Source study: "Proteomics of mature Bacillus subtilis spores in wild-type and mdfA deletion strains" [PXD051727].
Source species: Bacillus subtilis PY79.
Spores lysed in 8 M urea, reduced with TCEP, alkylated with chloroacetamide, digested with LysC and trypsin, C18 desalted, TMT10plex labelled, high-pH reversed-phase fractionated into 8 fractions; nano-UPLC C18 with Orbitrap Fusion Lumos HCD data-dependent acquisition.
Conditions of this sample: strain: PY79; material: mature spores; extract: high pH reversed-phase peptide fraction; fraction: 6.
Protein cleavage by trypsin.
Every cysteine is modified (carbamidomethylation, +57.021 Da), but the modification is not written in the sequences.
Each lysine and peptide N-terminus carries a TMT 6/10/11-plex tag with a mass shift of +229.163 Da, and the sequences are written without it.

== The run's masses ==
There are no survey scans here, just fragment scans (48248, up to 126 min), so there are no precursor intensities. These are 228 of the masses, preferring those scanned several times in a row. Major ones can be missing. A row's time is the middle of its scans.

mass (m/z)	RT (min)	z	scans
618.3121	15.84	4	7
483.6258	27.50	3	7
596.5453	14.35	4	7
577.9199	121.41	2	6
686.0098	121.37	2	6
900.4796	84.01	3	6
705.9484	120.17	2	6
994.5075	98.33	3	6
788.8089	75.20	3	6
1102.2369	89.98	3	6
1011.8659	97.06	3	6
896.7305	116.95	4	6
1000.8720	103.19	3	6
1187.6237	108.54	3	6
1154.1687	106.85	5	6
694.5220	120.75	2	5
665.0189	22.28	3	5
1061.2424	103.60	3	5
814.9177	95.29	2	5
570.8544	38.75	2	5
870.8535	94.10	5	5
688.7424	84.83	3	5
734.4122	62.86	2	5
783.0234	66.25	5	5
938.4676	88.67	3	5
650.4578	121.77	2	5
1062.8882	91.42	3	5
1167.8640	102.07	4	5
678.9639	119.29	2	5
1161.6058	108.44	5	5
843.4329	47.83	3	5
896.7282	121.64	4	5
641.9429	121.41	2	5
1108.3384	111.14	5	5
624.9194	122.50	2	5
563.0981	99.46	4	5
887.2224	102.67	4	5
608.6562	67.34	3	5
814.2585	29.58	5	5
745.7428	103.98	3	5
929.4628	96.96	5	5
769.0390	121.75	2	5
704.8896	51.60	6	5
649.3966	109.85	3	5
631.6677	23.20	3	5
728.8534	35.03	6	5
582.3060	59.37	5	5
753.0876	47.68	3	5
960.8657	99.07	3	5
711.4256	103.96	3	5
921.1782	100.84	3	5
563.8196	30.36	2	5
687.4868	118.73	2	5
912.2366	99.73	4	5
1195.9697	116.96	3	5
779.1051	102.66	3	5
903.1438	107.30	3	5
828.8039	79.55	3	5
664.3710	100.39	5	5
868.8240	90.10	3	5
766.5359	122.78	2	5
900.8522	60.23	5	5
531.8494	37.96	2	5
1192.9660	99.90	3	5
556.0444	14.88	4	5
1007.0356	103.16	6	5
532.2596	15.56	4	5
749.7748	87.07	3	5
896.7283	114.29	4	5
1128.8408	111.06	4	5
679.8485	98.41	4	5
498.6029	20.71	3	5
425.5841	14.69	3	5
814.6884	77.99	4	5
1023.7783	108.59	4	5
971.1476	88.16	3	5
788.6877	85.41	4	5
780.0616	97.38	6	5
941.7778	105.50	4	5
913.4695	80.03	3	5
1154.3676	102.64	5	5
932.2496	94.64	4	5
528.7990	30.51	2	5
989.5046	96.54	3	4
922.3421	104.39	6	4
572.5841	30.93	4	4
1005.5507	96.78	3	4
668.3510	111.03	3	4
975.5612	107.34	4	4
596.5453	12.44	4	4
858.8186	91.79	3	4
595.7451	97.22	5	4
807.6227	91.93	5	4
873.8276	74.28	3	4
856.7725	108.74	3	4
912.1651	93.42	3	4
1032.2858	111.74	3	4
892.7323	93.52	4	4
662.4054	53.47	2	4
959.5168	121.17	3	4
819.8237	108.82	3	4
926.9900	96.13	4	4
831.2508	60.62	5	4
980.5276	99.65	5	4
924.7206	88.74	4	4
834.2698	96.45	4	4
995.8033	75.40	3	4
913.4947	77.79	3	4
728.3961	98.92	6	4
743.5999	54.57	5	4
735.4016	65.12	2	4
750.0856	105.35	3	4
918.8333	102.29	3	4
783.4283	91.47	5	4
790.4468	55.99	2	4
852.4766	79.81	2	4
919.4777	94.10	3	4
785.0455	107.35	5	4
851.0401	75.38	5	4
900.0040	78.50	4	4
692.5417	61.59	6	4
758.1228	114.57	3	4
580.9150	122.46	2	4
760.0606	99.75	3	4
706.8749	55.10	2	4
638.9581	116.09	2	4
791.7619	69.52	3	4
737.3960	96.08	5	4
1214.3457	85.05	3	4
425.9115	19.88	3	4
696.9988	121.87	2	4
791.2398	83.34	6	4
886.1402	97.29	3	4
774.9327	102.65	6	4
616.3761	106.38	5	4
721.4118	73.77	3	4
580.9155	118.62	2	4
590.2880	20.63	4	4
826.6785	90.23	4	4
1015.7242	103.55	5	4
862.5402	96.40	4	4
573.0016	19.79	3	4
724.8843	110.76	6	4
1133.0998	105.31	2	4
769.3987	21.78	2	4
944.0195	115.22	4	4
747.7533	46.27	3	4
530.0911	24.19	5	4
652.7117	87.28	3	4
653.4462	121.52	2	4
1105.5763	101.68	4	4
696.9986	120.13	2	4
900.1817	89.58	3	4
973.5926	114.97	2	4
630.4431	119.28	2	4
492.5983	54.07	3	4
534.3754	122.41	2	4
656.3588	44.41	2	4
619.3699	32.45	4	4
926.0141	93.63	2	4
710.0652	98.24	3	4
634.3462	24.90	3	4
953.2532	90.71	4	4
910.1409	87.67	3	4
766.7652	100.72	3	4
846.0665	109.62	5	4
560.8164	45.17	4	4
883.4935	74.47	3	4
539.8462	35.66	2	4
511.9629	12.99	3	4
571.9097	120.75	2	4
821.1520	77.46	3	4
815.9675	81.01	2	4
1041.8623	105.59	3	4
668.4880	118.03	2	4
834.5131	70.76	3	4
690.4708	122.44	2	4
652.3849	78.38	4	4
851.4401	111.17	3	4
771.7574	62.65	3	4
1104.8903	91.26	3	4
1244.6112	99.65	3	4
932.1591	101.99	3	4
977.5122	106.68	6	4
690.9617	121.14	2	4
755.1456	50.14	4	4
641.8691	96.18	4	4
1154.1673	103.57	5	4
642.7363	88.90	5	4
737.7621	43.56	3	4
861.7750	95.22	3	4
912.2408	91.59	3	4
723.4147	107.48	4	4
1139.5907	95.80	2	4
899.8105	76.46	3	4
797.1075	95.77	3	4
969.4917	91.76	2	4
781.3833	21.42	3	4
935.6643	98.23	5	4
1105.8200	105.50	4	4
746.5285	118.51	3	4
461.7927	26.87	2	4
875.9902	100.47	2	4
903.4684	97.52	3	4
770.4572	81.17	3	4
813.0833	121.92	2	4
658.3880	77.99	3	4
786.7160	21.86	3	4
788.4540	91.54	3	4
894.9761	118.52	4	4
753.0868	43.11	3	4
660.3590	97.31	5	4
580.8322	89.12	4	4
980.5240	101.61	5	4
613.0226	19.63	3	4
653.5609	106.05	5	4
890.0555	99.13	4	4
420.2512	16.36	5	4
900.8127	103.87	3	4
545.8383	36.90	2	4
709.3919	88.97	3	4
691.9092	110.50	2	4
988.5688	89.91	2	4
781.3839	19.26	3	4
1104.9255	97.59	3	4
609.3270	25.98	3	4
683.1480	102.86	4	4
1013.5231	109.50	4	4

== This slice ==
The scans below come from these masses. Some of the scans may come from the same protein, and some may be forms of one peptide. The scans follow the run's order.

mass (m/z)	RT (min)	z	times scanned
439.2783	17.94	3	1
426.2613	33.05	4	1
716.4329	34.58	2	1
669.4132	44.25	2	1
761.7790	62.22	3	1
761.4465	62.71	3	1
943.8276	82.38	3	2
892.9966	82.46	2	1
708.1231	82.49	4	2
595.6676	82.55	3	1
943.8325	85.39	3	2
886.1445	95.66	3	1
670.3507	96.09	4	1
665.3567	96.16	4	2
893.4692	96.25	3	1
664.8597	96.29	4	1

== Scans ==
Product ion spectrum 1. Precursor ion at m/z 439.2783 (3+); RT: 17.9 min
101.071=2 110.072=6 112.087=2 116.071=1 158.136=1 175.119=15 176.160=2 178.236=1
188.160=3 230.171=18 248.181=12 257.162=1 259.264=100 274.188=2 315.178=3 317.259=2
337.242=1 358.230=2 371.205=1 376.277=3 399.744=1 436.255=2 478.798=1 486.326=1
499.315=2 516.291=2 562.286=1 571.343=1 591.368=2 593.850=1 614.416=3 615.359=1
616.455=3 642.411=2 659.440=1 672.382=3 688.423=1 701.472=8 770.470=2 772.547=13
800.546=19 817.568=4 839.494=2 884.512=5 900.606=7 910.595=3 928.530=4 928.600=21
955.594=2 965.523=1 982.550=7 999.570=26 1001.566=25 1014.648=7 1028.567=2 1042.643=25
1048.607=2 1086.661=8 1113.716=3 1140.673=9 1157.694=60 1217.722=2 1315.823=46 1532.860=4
Hits:
- GKGVQNVR | 99%
Source protein: Chaperone protein DnaJ (dnaJ, P17631)
Labelled peaks: y1 at 175.119 | y2 at 274.188 | y4 at 516.291 | y5 at 615.359 | y6 at 672.382 | b3 at 701.472 | b4 at 800.546 | b5 at 928.600 | b6 at 1042.643 | y2-17 at 257.162 | y3-17 at 371.205 | b5-18 at 910.595 | a2 at 616.455 | a4 at 772.547 | a5 at 900.606 | a6 at 1014.648 | precursor at 1315.823 | Q immonium at 101.071 | R-17 immonium at 112.087 | tag ion at 230.171

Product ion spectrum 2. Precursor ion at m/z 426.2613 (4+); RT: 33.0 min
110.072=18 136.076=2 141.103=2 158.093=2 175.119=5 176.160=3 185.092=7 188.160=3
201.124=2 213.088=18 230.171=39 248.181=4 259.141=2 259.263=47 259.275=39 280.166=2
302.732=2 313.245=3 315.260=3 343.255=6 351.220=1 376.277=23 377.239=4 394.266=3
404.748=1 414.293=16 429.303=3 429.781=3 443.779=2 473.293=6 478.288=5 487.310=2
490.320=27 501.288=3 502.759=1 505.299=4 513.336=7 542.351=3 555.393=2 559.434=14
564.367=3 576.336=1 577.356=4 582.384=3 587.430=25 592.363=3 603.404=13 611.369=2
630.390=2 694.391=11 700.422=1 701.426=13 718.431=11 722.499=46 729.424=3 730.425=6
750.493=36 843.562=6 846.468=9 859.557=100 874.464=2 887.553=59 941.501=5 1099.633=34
Hits:
- KYHPDINK | 99%
Source protein: Chaperone protein DnaJ (dnaJ, P17631)
Labelled peaks: y1 at 376.277 | y2 at 490.320 | y3 at 603.404 | y4 at 718.431 | b1 at 587.430 | b2 at 750.493 | b3 at 887.553 | b5 at 1099.633 | y2-17 at 473.293 | y4-18 at 700.422 | a1 at 559.434 | a2 at 722.499 | a3 at 859.557 | PD-28 internal at 185.092 | PD internal at 213.088 | H immonium at 110.072 | Y immonium at 136.076 | tag ion at 230.171

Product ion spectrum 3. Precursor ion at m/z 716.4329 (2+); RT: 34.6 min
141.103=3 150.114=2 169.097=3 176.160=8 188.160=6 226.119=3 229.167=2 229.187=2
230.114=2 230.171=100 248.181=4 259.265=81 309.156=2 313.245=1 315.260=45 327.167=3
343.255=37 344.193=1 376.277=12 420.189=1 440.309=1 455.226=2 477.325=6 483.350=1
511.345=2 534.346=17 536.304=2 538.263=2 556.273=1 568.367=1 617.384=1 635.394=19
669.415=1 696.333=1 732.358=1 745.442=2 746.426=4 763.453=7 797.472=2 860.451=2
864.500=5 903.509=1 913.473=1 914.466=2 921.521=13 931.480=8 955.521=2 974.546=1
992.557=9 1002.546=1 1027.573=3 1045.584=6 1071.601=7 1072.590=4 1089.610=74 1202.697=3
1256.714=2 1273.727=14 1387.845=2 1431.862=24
Hits:
- IPAGTQTGTK | 99%
Source protein: Chaperone protein DnaJ (dnaJ, P17631)
Labelled peaks: y1 at 376.277 | y2 at 477.325 | y3 at 534.346 | y4 at 635.394 | y5 at 763.453 | y6 at 864.500 | y7 at 921.521 | y8 at 992.557 | y9 at 1089.610 | b1 at 343.255 | b2 at 440.309 | b3 at 511.345 | b4 at 568.367 | b5 at 669.415 | b6 at 797.472 | y4-18 at 617.384 | y5-18 at 745.442 | y5-17 at 746.426 | y7-18 at 903.509 | y8-18 at 974.546 | y9-18 at 1071.601 | y9-17 at 1072.590 | y9-18^2 at 536.304 | a1 at 315.260 | a3 at 483.350 | precursor at 1431.862 | PA-28 internal at 141.103 | PA internal at 169.097 | PAG internal at 226.119 | TQ internal at 230.114 | PAGT internal at 327.167 | PAGTQ internal at 455.226 | PAGTQT internal at 556.273 | tag ion at 230.171

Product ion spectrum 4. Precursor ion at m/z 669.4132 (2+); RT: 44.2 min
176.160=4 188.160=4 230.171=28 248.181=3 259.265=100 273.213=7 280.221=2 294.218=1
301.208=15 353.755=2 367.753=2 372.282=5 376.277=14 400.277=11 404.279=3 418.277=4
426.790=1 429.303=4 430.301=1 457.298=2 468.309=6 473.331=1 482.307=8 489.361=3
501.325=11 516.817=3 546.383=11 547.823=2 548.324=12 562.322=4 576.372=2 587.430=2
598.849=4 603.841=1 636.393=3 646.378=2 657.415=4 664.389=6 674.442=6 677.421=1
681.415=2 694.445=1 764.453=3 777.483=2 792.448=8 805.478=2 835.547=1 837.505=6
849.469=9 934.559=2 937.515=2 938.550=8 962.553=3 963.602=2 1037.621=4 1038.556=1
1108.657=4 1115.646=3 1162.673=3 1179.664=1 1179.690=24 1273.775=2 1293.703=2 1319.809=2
Hits:
- AVTYQGIK | 99%
Source protein: Uncharacterized zinc-type alcohol dehydrogenase-like protein AdhB (adhB, O06012)
Labelled peaks: y1 at 376.277 | y2 at 489.361 | y3 at 546.383 | y4 at 674.442 | y5 at 837.505 | y6 at 938.550 | y7 at 1037.621 | b1 at 301.208 | b2 at 400.277 | b3 at 501.325 | b4 at 664.389 | b5 at 792.448 | b6 at 849.469 | b7 at 962.553 | y4-17 at 657.415 | b4-18 at 646.378 | a1 at 273.213 | a2 at 372.282 | a3 at 473.331 | a4 at 636.393 | a5 at 764.453 | a7 at 934.559 | tag ion at 230.171

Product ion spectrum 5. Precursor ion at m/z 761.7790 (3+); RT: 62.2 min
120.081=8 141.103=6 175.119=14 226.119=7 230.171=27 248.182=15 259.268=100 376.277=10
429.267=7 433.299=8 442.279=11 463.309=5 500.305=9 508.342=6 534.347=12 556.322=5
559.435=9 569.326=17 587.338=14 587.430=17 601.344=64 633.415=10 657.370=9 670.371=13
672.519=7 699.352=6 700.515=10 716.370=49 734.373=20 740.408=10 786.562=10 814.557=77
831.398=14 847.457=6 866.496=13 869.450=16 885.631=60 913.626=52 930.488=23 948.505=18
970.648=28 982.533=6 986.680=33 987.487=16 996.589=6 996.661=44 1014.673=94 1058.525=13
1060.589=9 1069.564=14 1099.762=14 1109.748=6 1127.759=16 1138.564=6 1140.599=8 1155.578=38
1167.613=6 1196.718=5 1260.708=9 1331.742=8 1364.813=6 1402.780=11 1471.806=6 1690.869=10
Hits:
- KINVTIPAGVDDGQQLR via the M+1 peak | 99%
Source protein: Chaperone protein DnaJ (dnaJ, P17631)
Labelled peaks: y1 at 175.119 | y5 at 601.344 | y6 at 716.370 | y7 at 831.398 | y9 at 987.487 | y10 at 1058.525 | y11 at 1155.578 | b1 at 587.430 | b2 at 700.515 | b3 at 814.557 | b4 at 913.626 | b5 at 1014.673 | b6 at 1127.759 | b5-18 at 996.661 | b6-18 at 1109.748 | a1 at 559.435 | a2 at 672.519 | a3 at 786.562 | a4 at 885.631 | a5 at 986.680 | a6 at 1099.762 | PAG internal at 226.119 | tag ion at 230.171

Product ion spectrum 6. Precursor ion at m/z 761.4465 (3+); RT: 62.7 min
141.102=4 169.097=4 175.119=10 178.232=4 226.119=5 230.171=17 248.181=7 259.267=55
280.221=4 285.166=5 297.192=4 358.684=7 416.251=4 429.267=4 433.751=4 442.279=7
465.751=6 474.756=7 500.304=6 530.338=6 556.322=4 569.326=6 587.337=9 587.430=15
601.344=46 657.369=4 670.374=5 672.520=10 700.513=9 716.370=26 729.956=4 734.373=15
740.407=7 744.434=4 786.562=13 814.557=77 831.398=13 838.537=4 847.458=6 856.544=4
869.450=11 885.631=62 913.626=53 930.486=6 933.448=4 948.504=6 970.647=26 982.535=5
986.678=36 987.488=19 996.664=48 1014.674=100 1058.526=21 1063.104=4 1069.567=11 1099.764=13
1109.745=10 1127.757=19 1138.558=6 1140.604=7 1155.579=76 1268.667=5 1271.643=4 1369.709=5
Hits:
- KINVTIPAGVDDGQQLR | 99%
Source protein: Chaperone protein DnaJ (dnaJ, P17631)
Labelled peaks: y1 at 175.119 | y5 at 601.344 | y6 at 716.370 | y7 at 831.398 | y9 at 987.488 | y10 at 1058.526 | y11 at 1155.579 | y12 at 1268.667 | y13 at 1369.709 | b1 at 587.430 | b2 at 700.513 | b3 at 814.557 | b4 at 913.626 | b5 at 1014.674 | b6 at 1127.757 | y11-17 at 1138.558 | b5-18 at 996.664 | b6-18 at 1109.745 | a2 at 672.520 | a3 at 786.562 | a4 at 885.631 | a5 at 986.678 | a6 at 1099.764 | PA-28 internal at 141.102 | PA internal at 169.097 | PAG internal at 226.119 | tag ion at 230.171

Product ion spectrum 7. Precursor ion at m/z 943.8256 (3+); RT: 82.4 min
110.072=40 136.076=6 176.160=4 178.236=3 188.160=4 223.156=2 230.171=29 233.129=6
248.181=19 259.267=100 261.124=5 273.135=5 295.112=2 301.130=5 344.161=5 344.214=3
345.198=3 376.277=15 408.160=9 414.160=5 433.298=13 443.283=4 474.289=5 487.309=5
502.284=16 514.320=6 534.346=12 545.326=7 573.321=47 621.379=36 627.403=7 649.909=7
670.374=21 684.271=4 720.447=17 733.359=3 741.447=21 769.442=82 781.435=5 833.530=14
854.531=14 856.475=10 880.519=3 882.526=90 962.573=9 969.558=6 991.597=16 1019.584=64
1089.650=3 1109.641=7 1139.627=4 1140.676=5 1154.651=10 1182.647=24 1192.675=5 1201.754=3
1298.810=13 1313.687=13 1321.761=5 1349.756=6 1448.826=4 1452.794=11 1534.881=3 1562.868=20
Hits:
- SGQAPVIHYMPYM(+15.99)FELVSTGK | 95%
Source protein: Uncharacterized zinc-type alcohol dehydrogenase-like protein AdhB (adhB, O06012)
Labelled peaks: y1 at 376.277 | y2 at 433.298 | y3 at 534.346 | y4 at 621.379 | y5 at 720.447 | y6 at 833.530 | y7 at 962.573 | y8 at 1109.641 | b3 at 502.284 | b4 at 573.321 | b5 at 670.374 | b6 at 769.442 | b7 at 882.526 | b8 at 1019.584 | b9 at 1182.647 | b10 at 1313.687 | y9-64 at 1192.675 | y11-64 at 1452.794 | a3 at 474.289 | a4 at 545.326 | a6 at 741.447 | a7 at 854.531 | a8 at 991.597 | a9 at 1154.651 | PY-28 internal at 233.129 | PY internal at 261.124 | HY-28 internal at 273.135 | YM internal at 295.112 | HY internal at 301.130 | PYM(+15.99) internal at 408.160 | PYM(+15.99)FE internal at 684.271 | H immonium at 110.072 | Y immonium at 136.076 | tag ion at 230.171

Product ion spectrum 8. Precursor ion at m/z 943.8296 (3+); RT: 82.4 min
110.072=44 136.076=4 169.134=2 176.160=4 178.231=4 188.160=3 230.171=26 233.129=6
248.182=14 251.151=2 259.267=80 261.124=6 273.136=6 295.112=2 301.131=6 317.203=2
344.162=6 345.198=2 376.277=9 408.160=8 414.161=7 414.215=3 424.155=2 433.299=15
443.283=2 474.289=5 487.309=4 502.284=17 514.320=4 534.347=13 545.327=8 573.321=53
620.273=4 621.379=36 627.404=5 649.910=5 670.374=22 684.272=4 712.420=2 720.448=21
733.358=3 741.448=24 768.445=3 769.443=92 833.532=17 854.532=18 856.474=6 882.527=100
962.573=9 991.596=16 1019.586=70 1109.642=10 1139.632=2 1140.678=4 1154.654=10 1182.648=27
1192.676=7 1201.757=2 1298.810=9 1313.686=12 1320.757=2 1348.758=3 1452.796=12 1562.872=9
Same precursor as scan 7 and at about the same time. Recurring here: that scan's y1, y2, y3, y4, y5, y6, y7 and y8.
Hits:
- SGQAPVIHYMPYM(+15.99)FELVSTGK | 90%
- SGQAPVIHYM(+15.99)PYMFELVSTGK | 5%
The fragments leave the site open.
Source protein: Uncharacterized zinc-type alcohol dehydrogenase-like protein AdhB (adhB, O06012)
Labelled peaks, taking the likeliest candidate: y1 at 376.277 | y2 at 433.299 | y3 at 534.347 | y4 at 621.379 | y5 at 720.448 | y6 at 833.532 | y7 at 962.573 | y8 at 1109.642 | b1 at 317.203 | b3 at 502.284 | b4 at 573.321 | b5 at 670.374 | b6 at 769.443 | b7 at 882.527 | b8 at 1019.586 | b9 at 1182.648 | b10 at 1313.686 | y9-64 at 1192.676 | y11-64 at 1452.796 | a3 at 474.289 | a4 at 545.327 | a6 at 741.448 | a7 at 854.532 | a8 at 991.596 | a9 at 1154.654 | PY-28 internal at 233.129 | IH internal at 251.151 | PY internal at 261.124 | HY-28 internal at 273.136 | YM internal at 295.112 | HY internal at 301.131 | PYM(+15.99) internal at 408.160 | IHY internal at 414.215 | M(+15.99)FE internal at 424.155 | PYM(+15.99)FE internal at 684.272 | H immonium at 110.072 | Y immonium at 136.076 | tag ion at 230.171

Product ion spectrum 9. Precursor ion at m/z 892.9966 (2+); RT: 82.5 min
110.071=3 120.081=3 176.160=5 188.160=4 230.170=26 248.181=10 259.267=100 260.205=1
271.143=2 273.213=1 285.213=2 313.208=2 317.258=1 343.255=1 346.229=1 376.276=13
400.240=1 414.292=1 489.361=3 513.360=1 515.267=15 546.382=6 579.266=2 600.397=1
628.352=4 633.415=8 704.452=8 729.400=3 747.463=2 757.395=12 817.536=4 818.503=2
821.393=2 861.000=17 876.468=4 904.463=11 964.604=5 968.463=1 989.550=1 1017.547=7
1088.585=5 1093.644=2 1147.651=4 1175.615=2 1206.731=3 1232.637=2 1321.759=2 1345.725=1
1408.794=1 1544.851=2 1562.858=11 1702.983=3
Hits:
- M(+15.99)SDLEFLASGLK | 99%
Source protein: Uncharacterized zinc-type alcohol dehydrogenase-like protein AdhB (adhB, O06012)
Labelled peaks: y1 at 376.276 | y2 at 489.361 | y3 at 546.382 | y4 at 633.415 | y5 at 704.452 | y6 at 817.536 | y7 at 964.604 | y8 at 1093.644 | y9 at 1206.731 | y10 at 1321.759 | y11 at 1408.794 | b3 at 579.266 | b5 at 821.393 | b6 at 968.463 | b2-64 at 400.240 | b3-64 at 515.267 | b4-64 at 628.352 | b5-64 at 757.395 | b6-64 at 904.463 | b7-64 at 1017.547 | b8-64 at 1088.585 | b9-64 at 1175.615 | b10-64 at 1232.637 | b11-64 at 1345.725 | precursor-64^2 at 861.000 | F immonium at 120.081 | tag ion at 230.170

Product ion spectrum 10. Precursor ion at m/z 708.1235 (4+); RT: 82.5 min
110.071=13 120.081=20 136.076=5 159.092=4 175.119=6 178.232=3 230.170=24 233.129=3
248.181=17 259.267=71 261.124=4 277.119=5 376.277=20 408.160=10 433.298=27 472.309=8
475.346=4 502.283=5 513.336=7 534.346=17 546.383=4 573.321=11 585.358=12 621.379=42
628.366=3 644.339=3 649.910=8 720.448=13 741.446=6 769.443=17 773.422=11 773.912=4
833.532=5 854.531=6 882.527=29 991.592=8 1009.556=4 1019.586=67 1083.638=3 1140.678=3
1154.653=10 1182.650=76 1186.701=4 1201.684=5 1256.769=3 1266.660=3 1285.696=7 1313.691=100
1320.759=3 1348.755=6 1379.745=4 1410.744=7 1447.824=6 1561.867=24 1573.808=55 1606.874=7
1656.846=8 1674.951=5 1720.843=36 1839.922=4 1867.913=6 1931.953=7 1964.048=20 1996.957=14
The same neutral mass as scan 8, at another charge and at about the same time. Shared peaks include scan 8's b9, b10, y1, y2, y3, y4, y5 and y6.
Hits:
- SGQAPVIHYMPYM(+15.99)FELVSTGK | 99%
Source protein: Uncharacterized zinc-type alcohol dehydrogenase-like protein AdhB (adhB, O06012)
Labelled peaks: y1 at 376.277 | y2 at 433.298 | y3 at 534.346 | y4 at 621.379 | y5 at 720.448 | y6 at 833.532 | b3 at 502.283 | b4 at 573.321 | b6 at 769.443 | b7 at 882.527 | b8 at 1019.586 | b9 at 1182.650 | b10 at 1313.691 | b11 at 1410.744 | b12 at 1573.808 | b13 at 1720.843 | b14 at 1867.913 | b15 at 1996.957 | b13-64 at 1656.846 | a6 at 741.446 | a7 at 854.531 | a8 at 991.592 | a9 at 1154.653 | a10 at 1285.696 | a14 at 1839.922 | PY-28 internal at 233.129 | PY internal at 261.124 | FE internal at 277.119 | PYM(+15.99) internal at 408.160 | H immonium at 110.071 | F immonium at 120.081 | Y immonium at 136.076 | tag ion at 230.170

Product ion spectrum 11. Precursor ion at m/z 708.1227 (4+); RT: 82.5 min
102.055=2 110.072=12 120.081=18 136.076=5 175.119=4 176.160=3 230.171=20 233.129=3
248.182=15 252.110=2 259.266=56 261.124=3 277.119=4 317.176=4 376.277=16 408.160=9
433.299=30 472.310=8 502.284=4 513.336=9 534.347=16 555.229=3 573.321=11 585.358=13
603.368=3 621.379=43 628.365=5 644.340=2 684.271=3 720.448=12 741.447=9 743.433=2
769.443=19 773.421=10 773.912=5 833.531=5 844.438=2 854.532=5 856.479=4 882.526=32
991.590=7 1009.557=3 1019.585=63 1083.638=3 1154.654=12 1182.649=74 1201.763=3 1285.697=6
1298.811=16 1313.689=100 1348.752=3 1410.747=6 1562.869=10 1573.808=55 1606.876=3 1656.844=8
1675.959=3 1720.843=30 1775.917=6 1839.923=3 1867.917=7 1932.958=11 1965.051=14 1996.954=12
The same precursor as scan 10 and at about the same time. Shared peaks include scan 10's b14, b15, y1, y2, y3, y4, y5 and y6.
Hits:
- SGQAPVIHYMPYM(+15.99)FELVSTGK | 99%
Source protein: Uncharacterized zinc-type alcohol dehydrogenase-like protein AdhB (adhB, O06012)
Labelled peaks: y1 at 376.277 | y2 at 433.299 | y3 at 534.347 | y4 at 621.379 | y5 at 720.448 | y6 at 833.531 | b3 at 502.284 | b4 at 573.321 | b6 at 769.443 | b7 at 882.526 | b8 at 1019.585 | b9 at 1182.649 | b10 at 1313.689 | b11 at 1410.747 | b12 at 1573.808 | b13 at 1720.843 | b14 at 1867.917 | b15 at 1996.954 | y4-18 at 603.368 | b13-64 at 1656.844 | b15-64 at 1932.958 | a6 at 741.447 | a7 at 854.532 | a8 at 991.590 | a9 at 1154.654 | a10 at 1285.697 | a14 at 1839.923 | PY-28 internal at 233.129 | PY internal at 261.124 | FE internal at 277.119 | PYM(+15.99) internal at 408.160 | YMPY internal at 555.229 | PYM(+15.99)FE internal at 684.271 | E immonium at 102.055 | H immonium at 110.072 | F immonium at 120.081 | Y immonium at 136.076 | tag ion at 230.171

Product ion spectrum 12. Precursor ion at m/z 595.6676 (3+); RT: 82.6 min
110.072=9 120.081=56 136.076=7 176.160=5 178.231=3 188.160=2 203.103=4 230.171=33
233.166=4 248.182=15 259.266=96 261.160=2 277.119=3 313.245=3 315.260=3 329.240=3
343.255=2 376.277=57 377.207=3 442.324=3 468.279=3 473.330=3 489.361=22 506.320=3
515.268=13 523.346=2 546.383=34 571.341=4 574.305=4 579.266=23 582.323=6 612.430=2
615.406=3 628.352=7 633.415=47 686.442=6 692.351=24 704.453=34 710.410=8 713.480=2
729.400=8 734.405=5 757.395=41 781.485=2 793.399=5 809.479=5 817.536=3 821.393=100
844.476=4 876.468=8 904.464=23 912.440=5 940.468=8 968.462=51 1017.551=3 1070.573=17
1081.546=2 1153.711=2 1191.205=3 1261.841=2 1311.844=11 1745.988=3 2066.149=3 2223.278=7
Same neutral mass as scan 9, in a different charge state and at about the same time. Recurring here: scan 9's b5, b6, y1, y2, y3, y4, y5 and y6.
Hits:
- M(+15.99)SDLEFLASGLK | 99%
Source protein: Uncharacterized zinc-type alcohol dehydrogenase-like protein AdhB (adhB, O06012)
Labelled peaks: y1 at 376.277 | y2 at 489.361 | y3 at 546.383 | y4 at 633.415 | y5 at 704.453 | y6 at 817.536 | b1 at 377.207 | b3 at 579.266 | b4 at 692.351 | b5 at 821.393 | b6 at 968.462 | b7 at 1081.546 | y4-18 at 615.406 | y5-18 at 686.442 | b3-64 at 515.268 | b4-64 at 628.352 | b5-64 at 757.395 | b6-64 at 904.464 | b7-64 at 1017.551 | a5 at 793.399 | a6 at 940.468 | FL-28 internal at 233.166 | FL internal at 261.160 | EF internal at 277.119 | F immonium at 120.081 | tag ion at 230.171

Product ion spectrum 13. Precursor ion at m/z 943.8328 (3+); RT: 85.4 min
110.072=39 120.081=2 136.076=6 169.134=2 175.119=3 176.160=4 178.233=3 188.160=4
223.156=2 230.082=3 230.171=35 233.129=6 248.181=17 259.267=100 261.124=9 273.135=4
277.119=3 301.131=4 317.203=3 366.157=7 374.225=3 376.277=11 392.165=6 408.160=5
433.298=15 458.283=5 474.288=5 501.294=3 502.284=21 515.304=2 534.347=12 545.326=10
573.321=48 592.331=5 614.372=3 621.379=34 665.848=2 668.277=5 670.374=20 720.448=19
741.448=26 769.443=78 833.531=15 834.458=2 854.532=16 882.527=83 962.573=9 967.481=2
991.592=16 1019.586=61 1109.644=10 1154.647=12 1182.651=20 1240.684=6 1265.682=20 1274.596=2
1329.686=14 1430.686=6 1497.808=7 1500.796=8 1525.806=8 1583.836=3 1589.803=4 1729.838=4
Same precursor as scan 8, but 3 min later. A modification may sit on another residue here, which would move the fragments between the two sites. The peaks in common include scan 8's y1, y2, y3, y4, y5, y6, y7 and y8.
Hits:
- SGQAPVIHYM(+15.99)PYMFELVSTGK | 99%
Source protein: Uncharacterized zinc-type alcohol dehydrogenase-like protein AdhB (adhB, O06012)
Labelled peaks: y1 at 376.277 | y2 at 433.298 | y3 at 534.347 | y4 at 621.379 | y5 at 720.448 | y6 at 833.531 | y7 at 962.573 | y8 at 1109.644 | y9 at 1240.684 | y11 at 1500.796 | b1 at 317.203 | b2 at 374.225 | b3 at 502.284 | b4 at 573.321 | b5 at 670.374 | b6 at 769.443 | b7 at 882.527 | b8 at 1019.586 | b9 at 1182.651 | b10 at 1329.686 | b12 at 1589.803 | y12-64 at 1583.836 | b8-18^2 at 501.294 | b10-64 at 1265.682 | b12-64 at 1525.806 | a3 at 474.288 | a4 at 545.326 | a6 at 741.448 | a7 at 854.532 | a8 at 991.592 | PY-28 internal at 233.129 | PY internal at 261.124 | HY-28 internal at 273.135 | FE internal at 277.119 | HY internal at 301.131 | PYM internal at 392.165 | YM(+15.99)P internal at 408.160 | PYMFE internal at 668.277 | H immonium at 110.072 | F immonium at 120.081 | Y immonium at 136.076 | tag ion at 230.171

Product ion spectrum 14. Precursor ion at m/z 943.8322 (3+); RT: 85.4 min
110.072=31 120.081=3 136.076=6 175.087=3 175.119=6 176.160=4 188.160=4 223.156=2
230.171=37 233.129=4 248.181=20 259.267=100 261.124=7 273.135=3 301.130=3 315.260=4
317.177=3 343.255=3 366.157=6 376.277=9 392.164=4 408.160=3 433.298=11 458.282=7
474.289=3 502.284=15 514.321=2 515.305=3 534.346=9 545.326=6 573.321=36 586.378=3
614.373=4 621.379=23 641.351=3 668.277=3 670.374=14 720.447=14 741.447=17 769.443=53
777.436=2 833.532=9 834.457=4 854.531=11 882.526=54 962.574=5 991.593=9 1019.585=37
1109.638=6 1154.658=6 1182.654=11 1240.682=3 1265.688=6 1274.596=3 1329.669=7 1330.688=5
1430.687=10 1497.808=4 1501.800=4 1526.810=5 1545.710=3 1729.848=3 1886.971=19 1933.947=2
Same precursor as scan 13 and at about the same time. Recurring here: scan 13's y2, y3, y4, y5, y6, y7, y8 and y9.
Hits:
- SGQAPVIHYM(+15.99)PYMFELVSTGK | 98%
Source protein: Uncharacterized zinc-type alcohol dehydrogenase-like protein AdhB (adhB, O06012)
Labelled peaks: y1 at 376.277 | y2 at 433.298 | y3 at 534.346 | y4 at 621.379 | y5 at 720.447 | y6 at 833.532 | y7 at 962.574 | y8 at 1109.638 | y9 at 1240.682 | b3 at 502.284 | b4 at 573.321 | b5 at 670.374 | b6 at 769.443 | b7 at 882.526 | b8 at 1019.585 | b9 at 1182.654 | b10-64 at 1265.688 | a3 at 474.289 | a4 at 545.326 | a6 at 741.447 | a7 at 854.531 | a8 at 991.593 | a9 at 1154.658 | PY-28 internal at 233.129 | PY internal at 261.124 | HY-28 internal at 273.135 | HY internal at 301.130 | PYM internal at 392.164 | YM(+15.99)P internal at 408.160 | PYMFE internal at 668.277 | H immonium at 110.072 | F immonium at 120.081 | Y immonium at 136.076 | tag ion at 230.171

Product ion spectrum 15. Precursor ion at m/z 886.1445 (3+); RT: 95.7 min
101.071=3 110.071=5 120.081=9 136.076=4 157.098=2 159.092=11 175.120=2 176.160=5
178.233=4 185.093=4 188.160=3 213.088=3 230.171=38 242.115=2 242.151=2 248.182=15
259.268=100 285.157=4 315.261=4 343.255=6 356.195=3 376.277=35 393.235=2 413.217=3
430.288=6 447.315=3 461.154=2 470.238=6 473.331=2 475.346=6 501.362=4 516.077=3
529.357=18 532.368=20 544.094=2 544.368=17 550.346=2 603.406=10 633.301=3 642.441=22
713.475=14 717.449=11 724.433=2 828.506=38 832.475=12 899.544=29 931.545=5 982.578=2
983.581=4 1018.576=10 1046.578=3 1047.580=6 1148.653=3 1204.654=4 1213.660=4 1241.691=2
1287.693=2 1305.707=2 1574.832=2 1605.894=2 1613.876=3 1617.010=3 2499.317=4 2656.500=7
Hits:
- LSVIADAM(+15.99)TTGFWSVDNAGVK | 99%
Source protein: Uncharacterized zinc-type alcohol dehydrogenase-like protein AdhB (adhB, O06012)
Labelled peaks: y1 at 376.277 | y2 at 475.346 | y3 at 532.368 | y4 at 603.406 | y5 at 717.449 | y6 at 832.475 | y7 at 931.545 | y8 at 1018.576 | y9 at 1204.654 | b1 at 343.255 | b2 at 430.288 | b3 at 529.357 | b4 at 642.441 | b5 at 713.475 | b6 at 828.506 | b7 at 899.544 | b8 at 1046.578 | b11 at 1305.707 | b8-64 at 982.578 | b11-64 at 1241.691 | b11-18 at 1287.693 | a1 at 315.261 | a3 at 501.362 | GV internal at 157.098 | F immonium at 120.081 | W immonium at 159.092 | tag ion at 230.171

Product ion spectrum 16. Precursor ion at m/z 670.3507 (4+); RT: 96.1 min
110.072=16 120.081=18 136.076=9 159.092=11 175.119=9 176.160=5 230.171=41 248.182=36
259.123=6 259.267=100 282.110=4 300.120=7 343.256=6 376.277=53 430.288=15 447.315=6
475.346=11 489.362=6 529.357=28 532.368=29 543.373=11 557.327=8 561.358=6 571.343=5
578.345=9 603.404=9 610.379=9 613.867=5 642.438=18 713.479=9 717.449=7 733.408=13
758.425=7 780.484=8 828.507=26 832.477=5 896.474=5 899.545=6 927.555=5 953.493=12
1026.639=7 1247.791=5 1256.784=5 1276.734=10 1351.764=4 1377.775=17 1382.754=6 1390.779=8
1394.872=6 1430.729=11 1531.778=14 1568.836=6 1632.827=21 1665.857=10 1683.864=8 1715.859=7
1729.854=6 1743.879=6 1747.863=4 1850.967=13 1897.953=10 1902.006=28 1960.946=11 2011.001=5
Hits: unidentified

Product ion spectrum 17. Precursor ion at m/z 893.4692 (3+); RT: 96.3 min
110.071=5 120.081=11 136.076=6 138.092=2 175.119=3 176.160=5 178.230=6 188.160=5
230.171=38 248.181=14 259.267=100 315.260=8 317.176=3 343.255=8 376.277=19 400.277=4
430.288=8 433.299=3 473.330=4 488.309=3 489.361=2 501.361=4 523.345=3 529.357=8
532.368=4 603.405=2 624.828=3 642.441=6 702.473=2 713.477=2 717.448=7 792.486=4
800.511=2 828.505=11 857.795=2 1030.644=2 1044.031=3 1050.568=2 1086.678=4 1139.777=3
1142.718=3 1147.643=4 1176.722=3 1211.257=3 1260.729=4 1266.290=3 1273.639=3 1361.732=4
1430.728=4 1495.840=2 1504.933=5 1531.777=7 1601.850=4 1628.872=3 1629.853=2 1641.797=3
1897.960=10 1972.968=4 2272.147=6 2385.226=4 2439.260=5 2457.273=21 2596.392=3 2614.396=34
Relative to scan 15, the neutral mass is about 21.97 Da heavier. Shared peaks include that scan's b3, b4, b5, b6, y1, y3, y4 and y5.
Hits:
- LSVIADAM(+15.99)TTGFWSVDNAGVK, carrying a sodium ion in place of a proton (+21.982 Da) at an undetermined site | 90%
Source protein: Uncharacterized zinc-type alcohol dehydrogenase-like protein AdhB (adhB, O06012)
Labelled peaks: y1 at 376.277 | y3 at 532.368 | y4 at 603.405 | y5 at 717.448 | y11 at 1430.728 | y12 at 1531.777 | b1 at 343.255 | b2 at 430.288 | b3 at 529.357 | b4 at 642.441 | b5 at 713.477 | b6 at 828.505 | y17-64 at 1972.968 | y20-64 at 2272.147 | b16-64 at 1897.960 | a1 at 315.260 | a3 at 501.361 | a6 at 800.511 | F immonium at 120.081 | tag ion at 230.171

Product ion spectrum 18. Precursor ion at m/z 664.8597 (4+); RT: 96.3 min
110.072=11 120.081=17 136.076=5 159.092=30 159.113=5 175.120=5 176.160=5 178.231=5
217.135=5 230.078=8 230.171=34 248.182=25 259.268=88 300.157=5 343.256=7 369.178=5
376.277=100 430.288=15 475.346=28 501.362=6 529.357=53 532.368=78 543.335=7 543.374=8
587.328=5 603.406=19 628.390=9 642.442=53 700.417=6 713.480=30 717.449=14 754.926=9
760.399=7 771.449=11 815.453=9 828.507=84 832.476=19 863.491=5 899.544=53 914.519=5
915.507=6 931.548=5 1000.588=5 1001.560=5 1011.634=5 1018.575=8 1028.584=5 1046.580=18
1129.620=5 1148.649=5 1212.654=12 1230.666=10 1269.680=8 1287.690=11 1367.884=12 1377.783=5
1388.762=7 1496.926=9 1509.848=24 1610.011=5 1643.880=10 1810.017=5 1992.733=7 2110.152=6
The same neutral mass as scan 15, at another charge. Recurring here: scan 15's y1, y2, y3, y4, y5, y6, y7 and y8.
Hits:
- LSVIADAM(+15.99)TTGFWSVDNAGVK | 99%
Source protein: Uncharacterized zinc-type alcohol dehydrogenase-like protein AdhB (adhB, O06012)
Labelled peaks: y1 at 376.277 | y2 at 475.346 | y3 at 532.368 | y4 at 603.406 | y5 at 717.449 | y6 at 832.476 | y7 at 931.548 | y8 at 1018.575 | b1 at 343.256 | b2 at 430.288 | b3 at 529.357 | b4 at 642.442 | b5 at 713.480 | b6 at 828.507 | b7 at 899.544 | b8 at 1046.580 | y5-17 at 700.417 | y6-17 at 815.453 | y7-17 at 914.519 | y8-17 at 1001.560 | b9-18 at 1129.620 | b10-18 at 1230.666 | b11-18 at 1287.690 | b12-64 at 1388.762 | a3 at 501.362 | DN internal at 230.078 | IAD internal at 300.157 | F immonium at 120.081 | W immonium at 159.092 | tag ion at 230.171

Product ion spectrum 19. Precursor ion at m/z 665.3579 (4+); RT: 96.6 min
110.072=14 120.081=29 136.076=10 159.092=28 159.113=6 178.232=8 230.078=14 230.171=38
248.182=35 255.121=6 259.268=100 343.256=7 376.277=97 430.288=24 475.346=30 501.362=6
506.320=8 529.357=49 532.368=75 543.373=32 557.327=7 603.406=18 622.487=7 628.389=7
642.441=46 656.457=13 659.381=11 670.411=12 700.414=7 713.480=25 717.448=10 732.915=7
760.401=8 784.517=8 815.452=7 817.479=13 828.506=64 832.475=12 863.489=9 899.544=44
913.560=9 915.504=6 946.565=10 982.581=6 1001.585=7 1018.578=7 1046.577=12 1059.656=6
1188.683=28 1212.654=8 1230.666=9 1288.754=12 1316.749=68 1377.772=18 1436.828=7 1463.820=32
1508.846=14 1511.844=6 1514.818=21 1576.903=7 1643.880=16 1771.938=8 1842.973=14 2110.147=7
Hits:
- LSVIADAM(+15.99)TTGFWSVDNAGVK via the M+2 peak | 99%
Source protein: Uncharacterized zinc-type alcohol dehydrogenase-like protein AdhB (adhB, O06012)
Labelled peaks: y1 at 376.277 | y2 at 475.346 | y3 at 532.368 | y4 at 603.406 | y5 at 717.448 | y6 at 832.475 | y8 at 1018.578 | b1 at 343.256 | b2 at 430.288 | b3 at 529.357 | b4 at 642.441 | b5 at 713.480 | b6 at 828.506 | b7 at 899.544 | b8 at 1046.577 | y6-17 at 815.452 | b8-64 at 982.581 | b10-18 at 1230.666 | a3 at 501.362 | DN internal at 230.078 | F immonium at 120.081 | W immonium at 159.092 | tag ion at 230.171

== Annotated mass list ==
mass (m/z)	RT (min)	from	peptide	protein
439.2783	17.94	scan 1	GKGVQNVR	dnaJ
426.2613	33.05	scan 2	KYHPDINK	dnaJ
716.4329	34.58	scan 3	IPAGTQTGTK	dnaJ
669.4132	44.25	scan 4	AVTYQGIK	adhB
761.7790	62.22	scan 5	KINVTIPAGVDDGQQLR via the M+1 peak	dnaJ
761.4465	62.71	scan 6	KINVTIPAGVDDGQQLR	dnaJ
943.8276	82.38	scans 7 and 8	SGQAPVIHYMPYM(+15.99)FELVSTGK	adhB
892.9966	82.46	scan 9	M(+15.99)SDLEFLASGLK	adhB
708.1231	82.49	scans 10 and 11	SGQAPVIHYMPYM(+15.99)FELVSTGK	adhB
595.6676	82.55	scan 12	M(+15.99)SDLEFLASGLK	adhB
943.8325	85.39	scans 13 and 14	SGQAPVIHYM(+15.99)PYMFELVSTGK	adhB
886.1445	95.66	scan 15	LSVIADAM(+15.99)TTGFWSVDNAGVK	adhB
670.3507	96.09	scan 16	unknown	-
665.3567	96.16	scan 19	LSVIADAM(+15.99)TTGFWSVDNAGVK via the M+2 peak	adhB
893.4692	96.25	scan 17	LSVIADAM(+15.99)TTGFWSVDNAGVK and a sodium ion in place of a proton (+21.982 Da), position not fixed by the fragments	adhB
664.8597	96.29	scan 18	LSVIADAM(+15.99)TTGFWSVDNAGVK	adhB

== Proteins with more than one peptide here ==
- Scans 1, 2, 3, 5 and 6: 4 peptides of Chaperone protein DnaJ (dnaJ, P17631). These scans cover residues 31-38, 216-232, 298-307 and 312-319 of its 375 residues.
- Scans 4, 7, 8, 9, 10, 11, 12, 13, 14, 15, 17, 18 and 19: 4 peptides of Uncharacterized zinc-type alcohol dehydrogenase-like protein AdhB (adhB, O06012). These scans cover residues 3-10, 157-177, 261-272 and 321-341 of its 378 residues.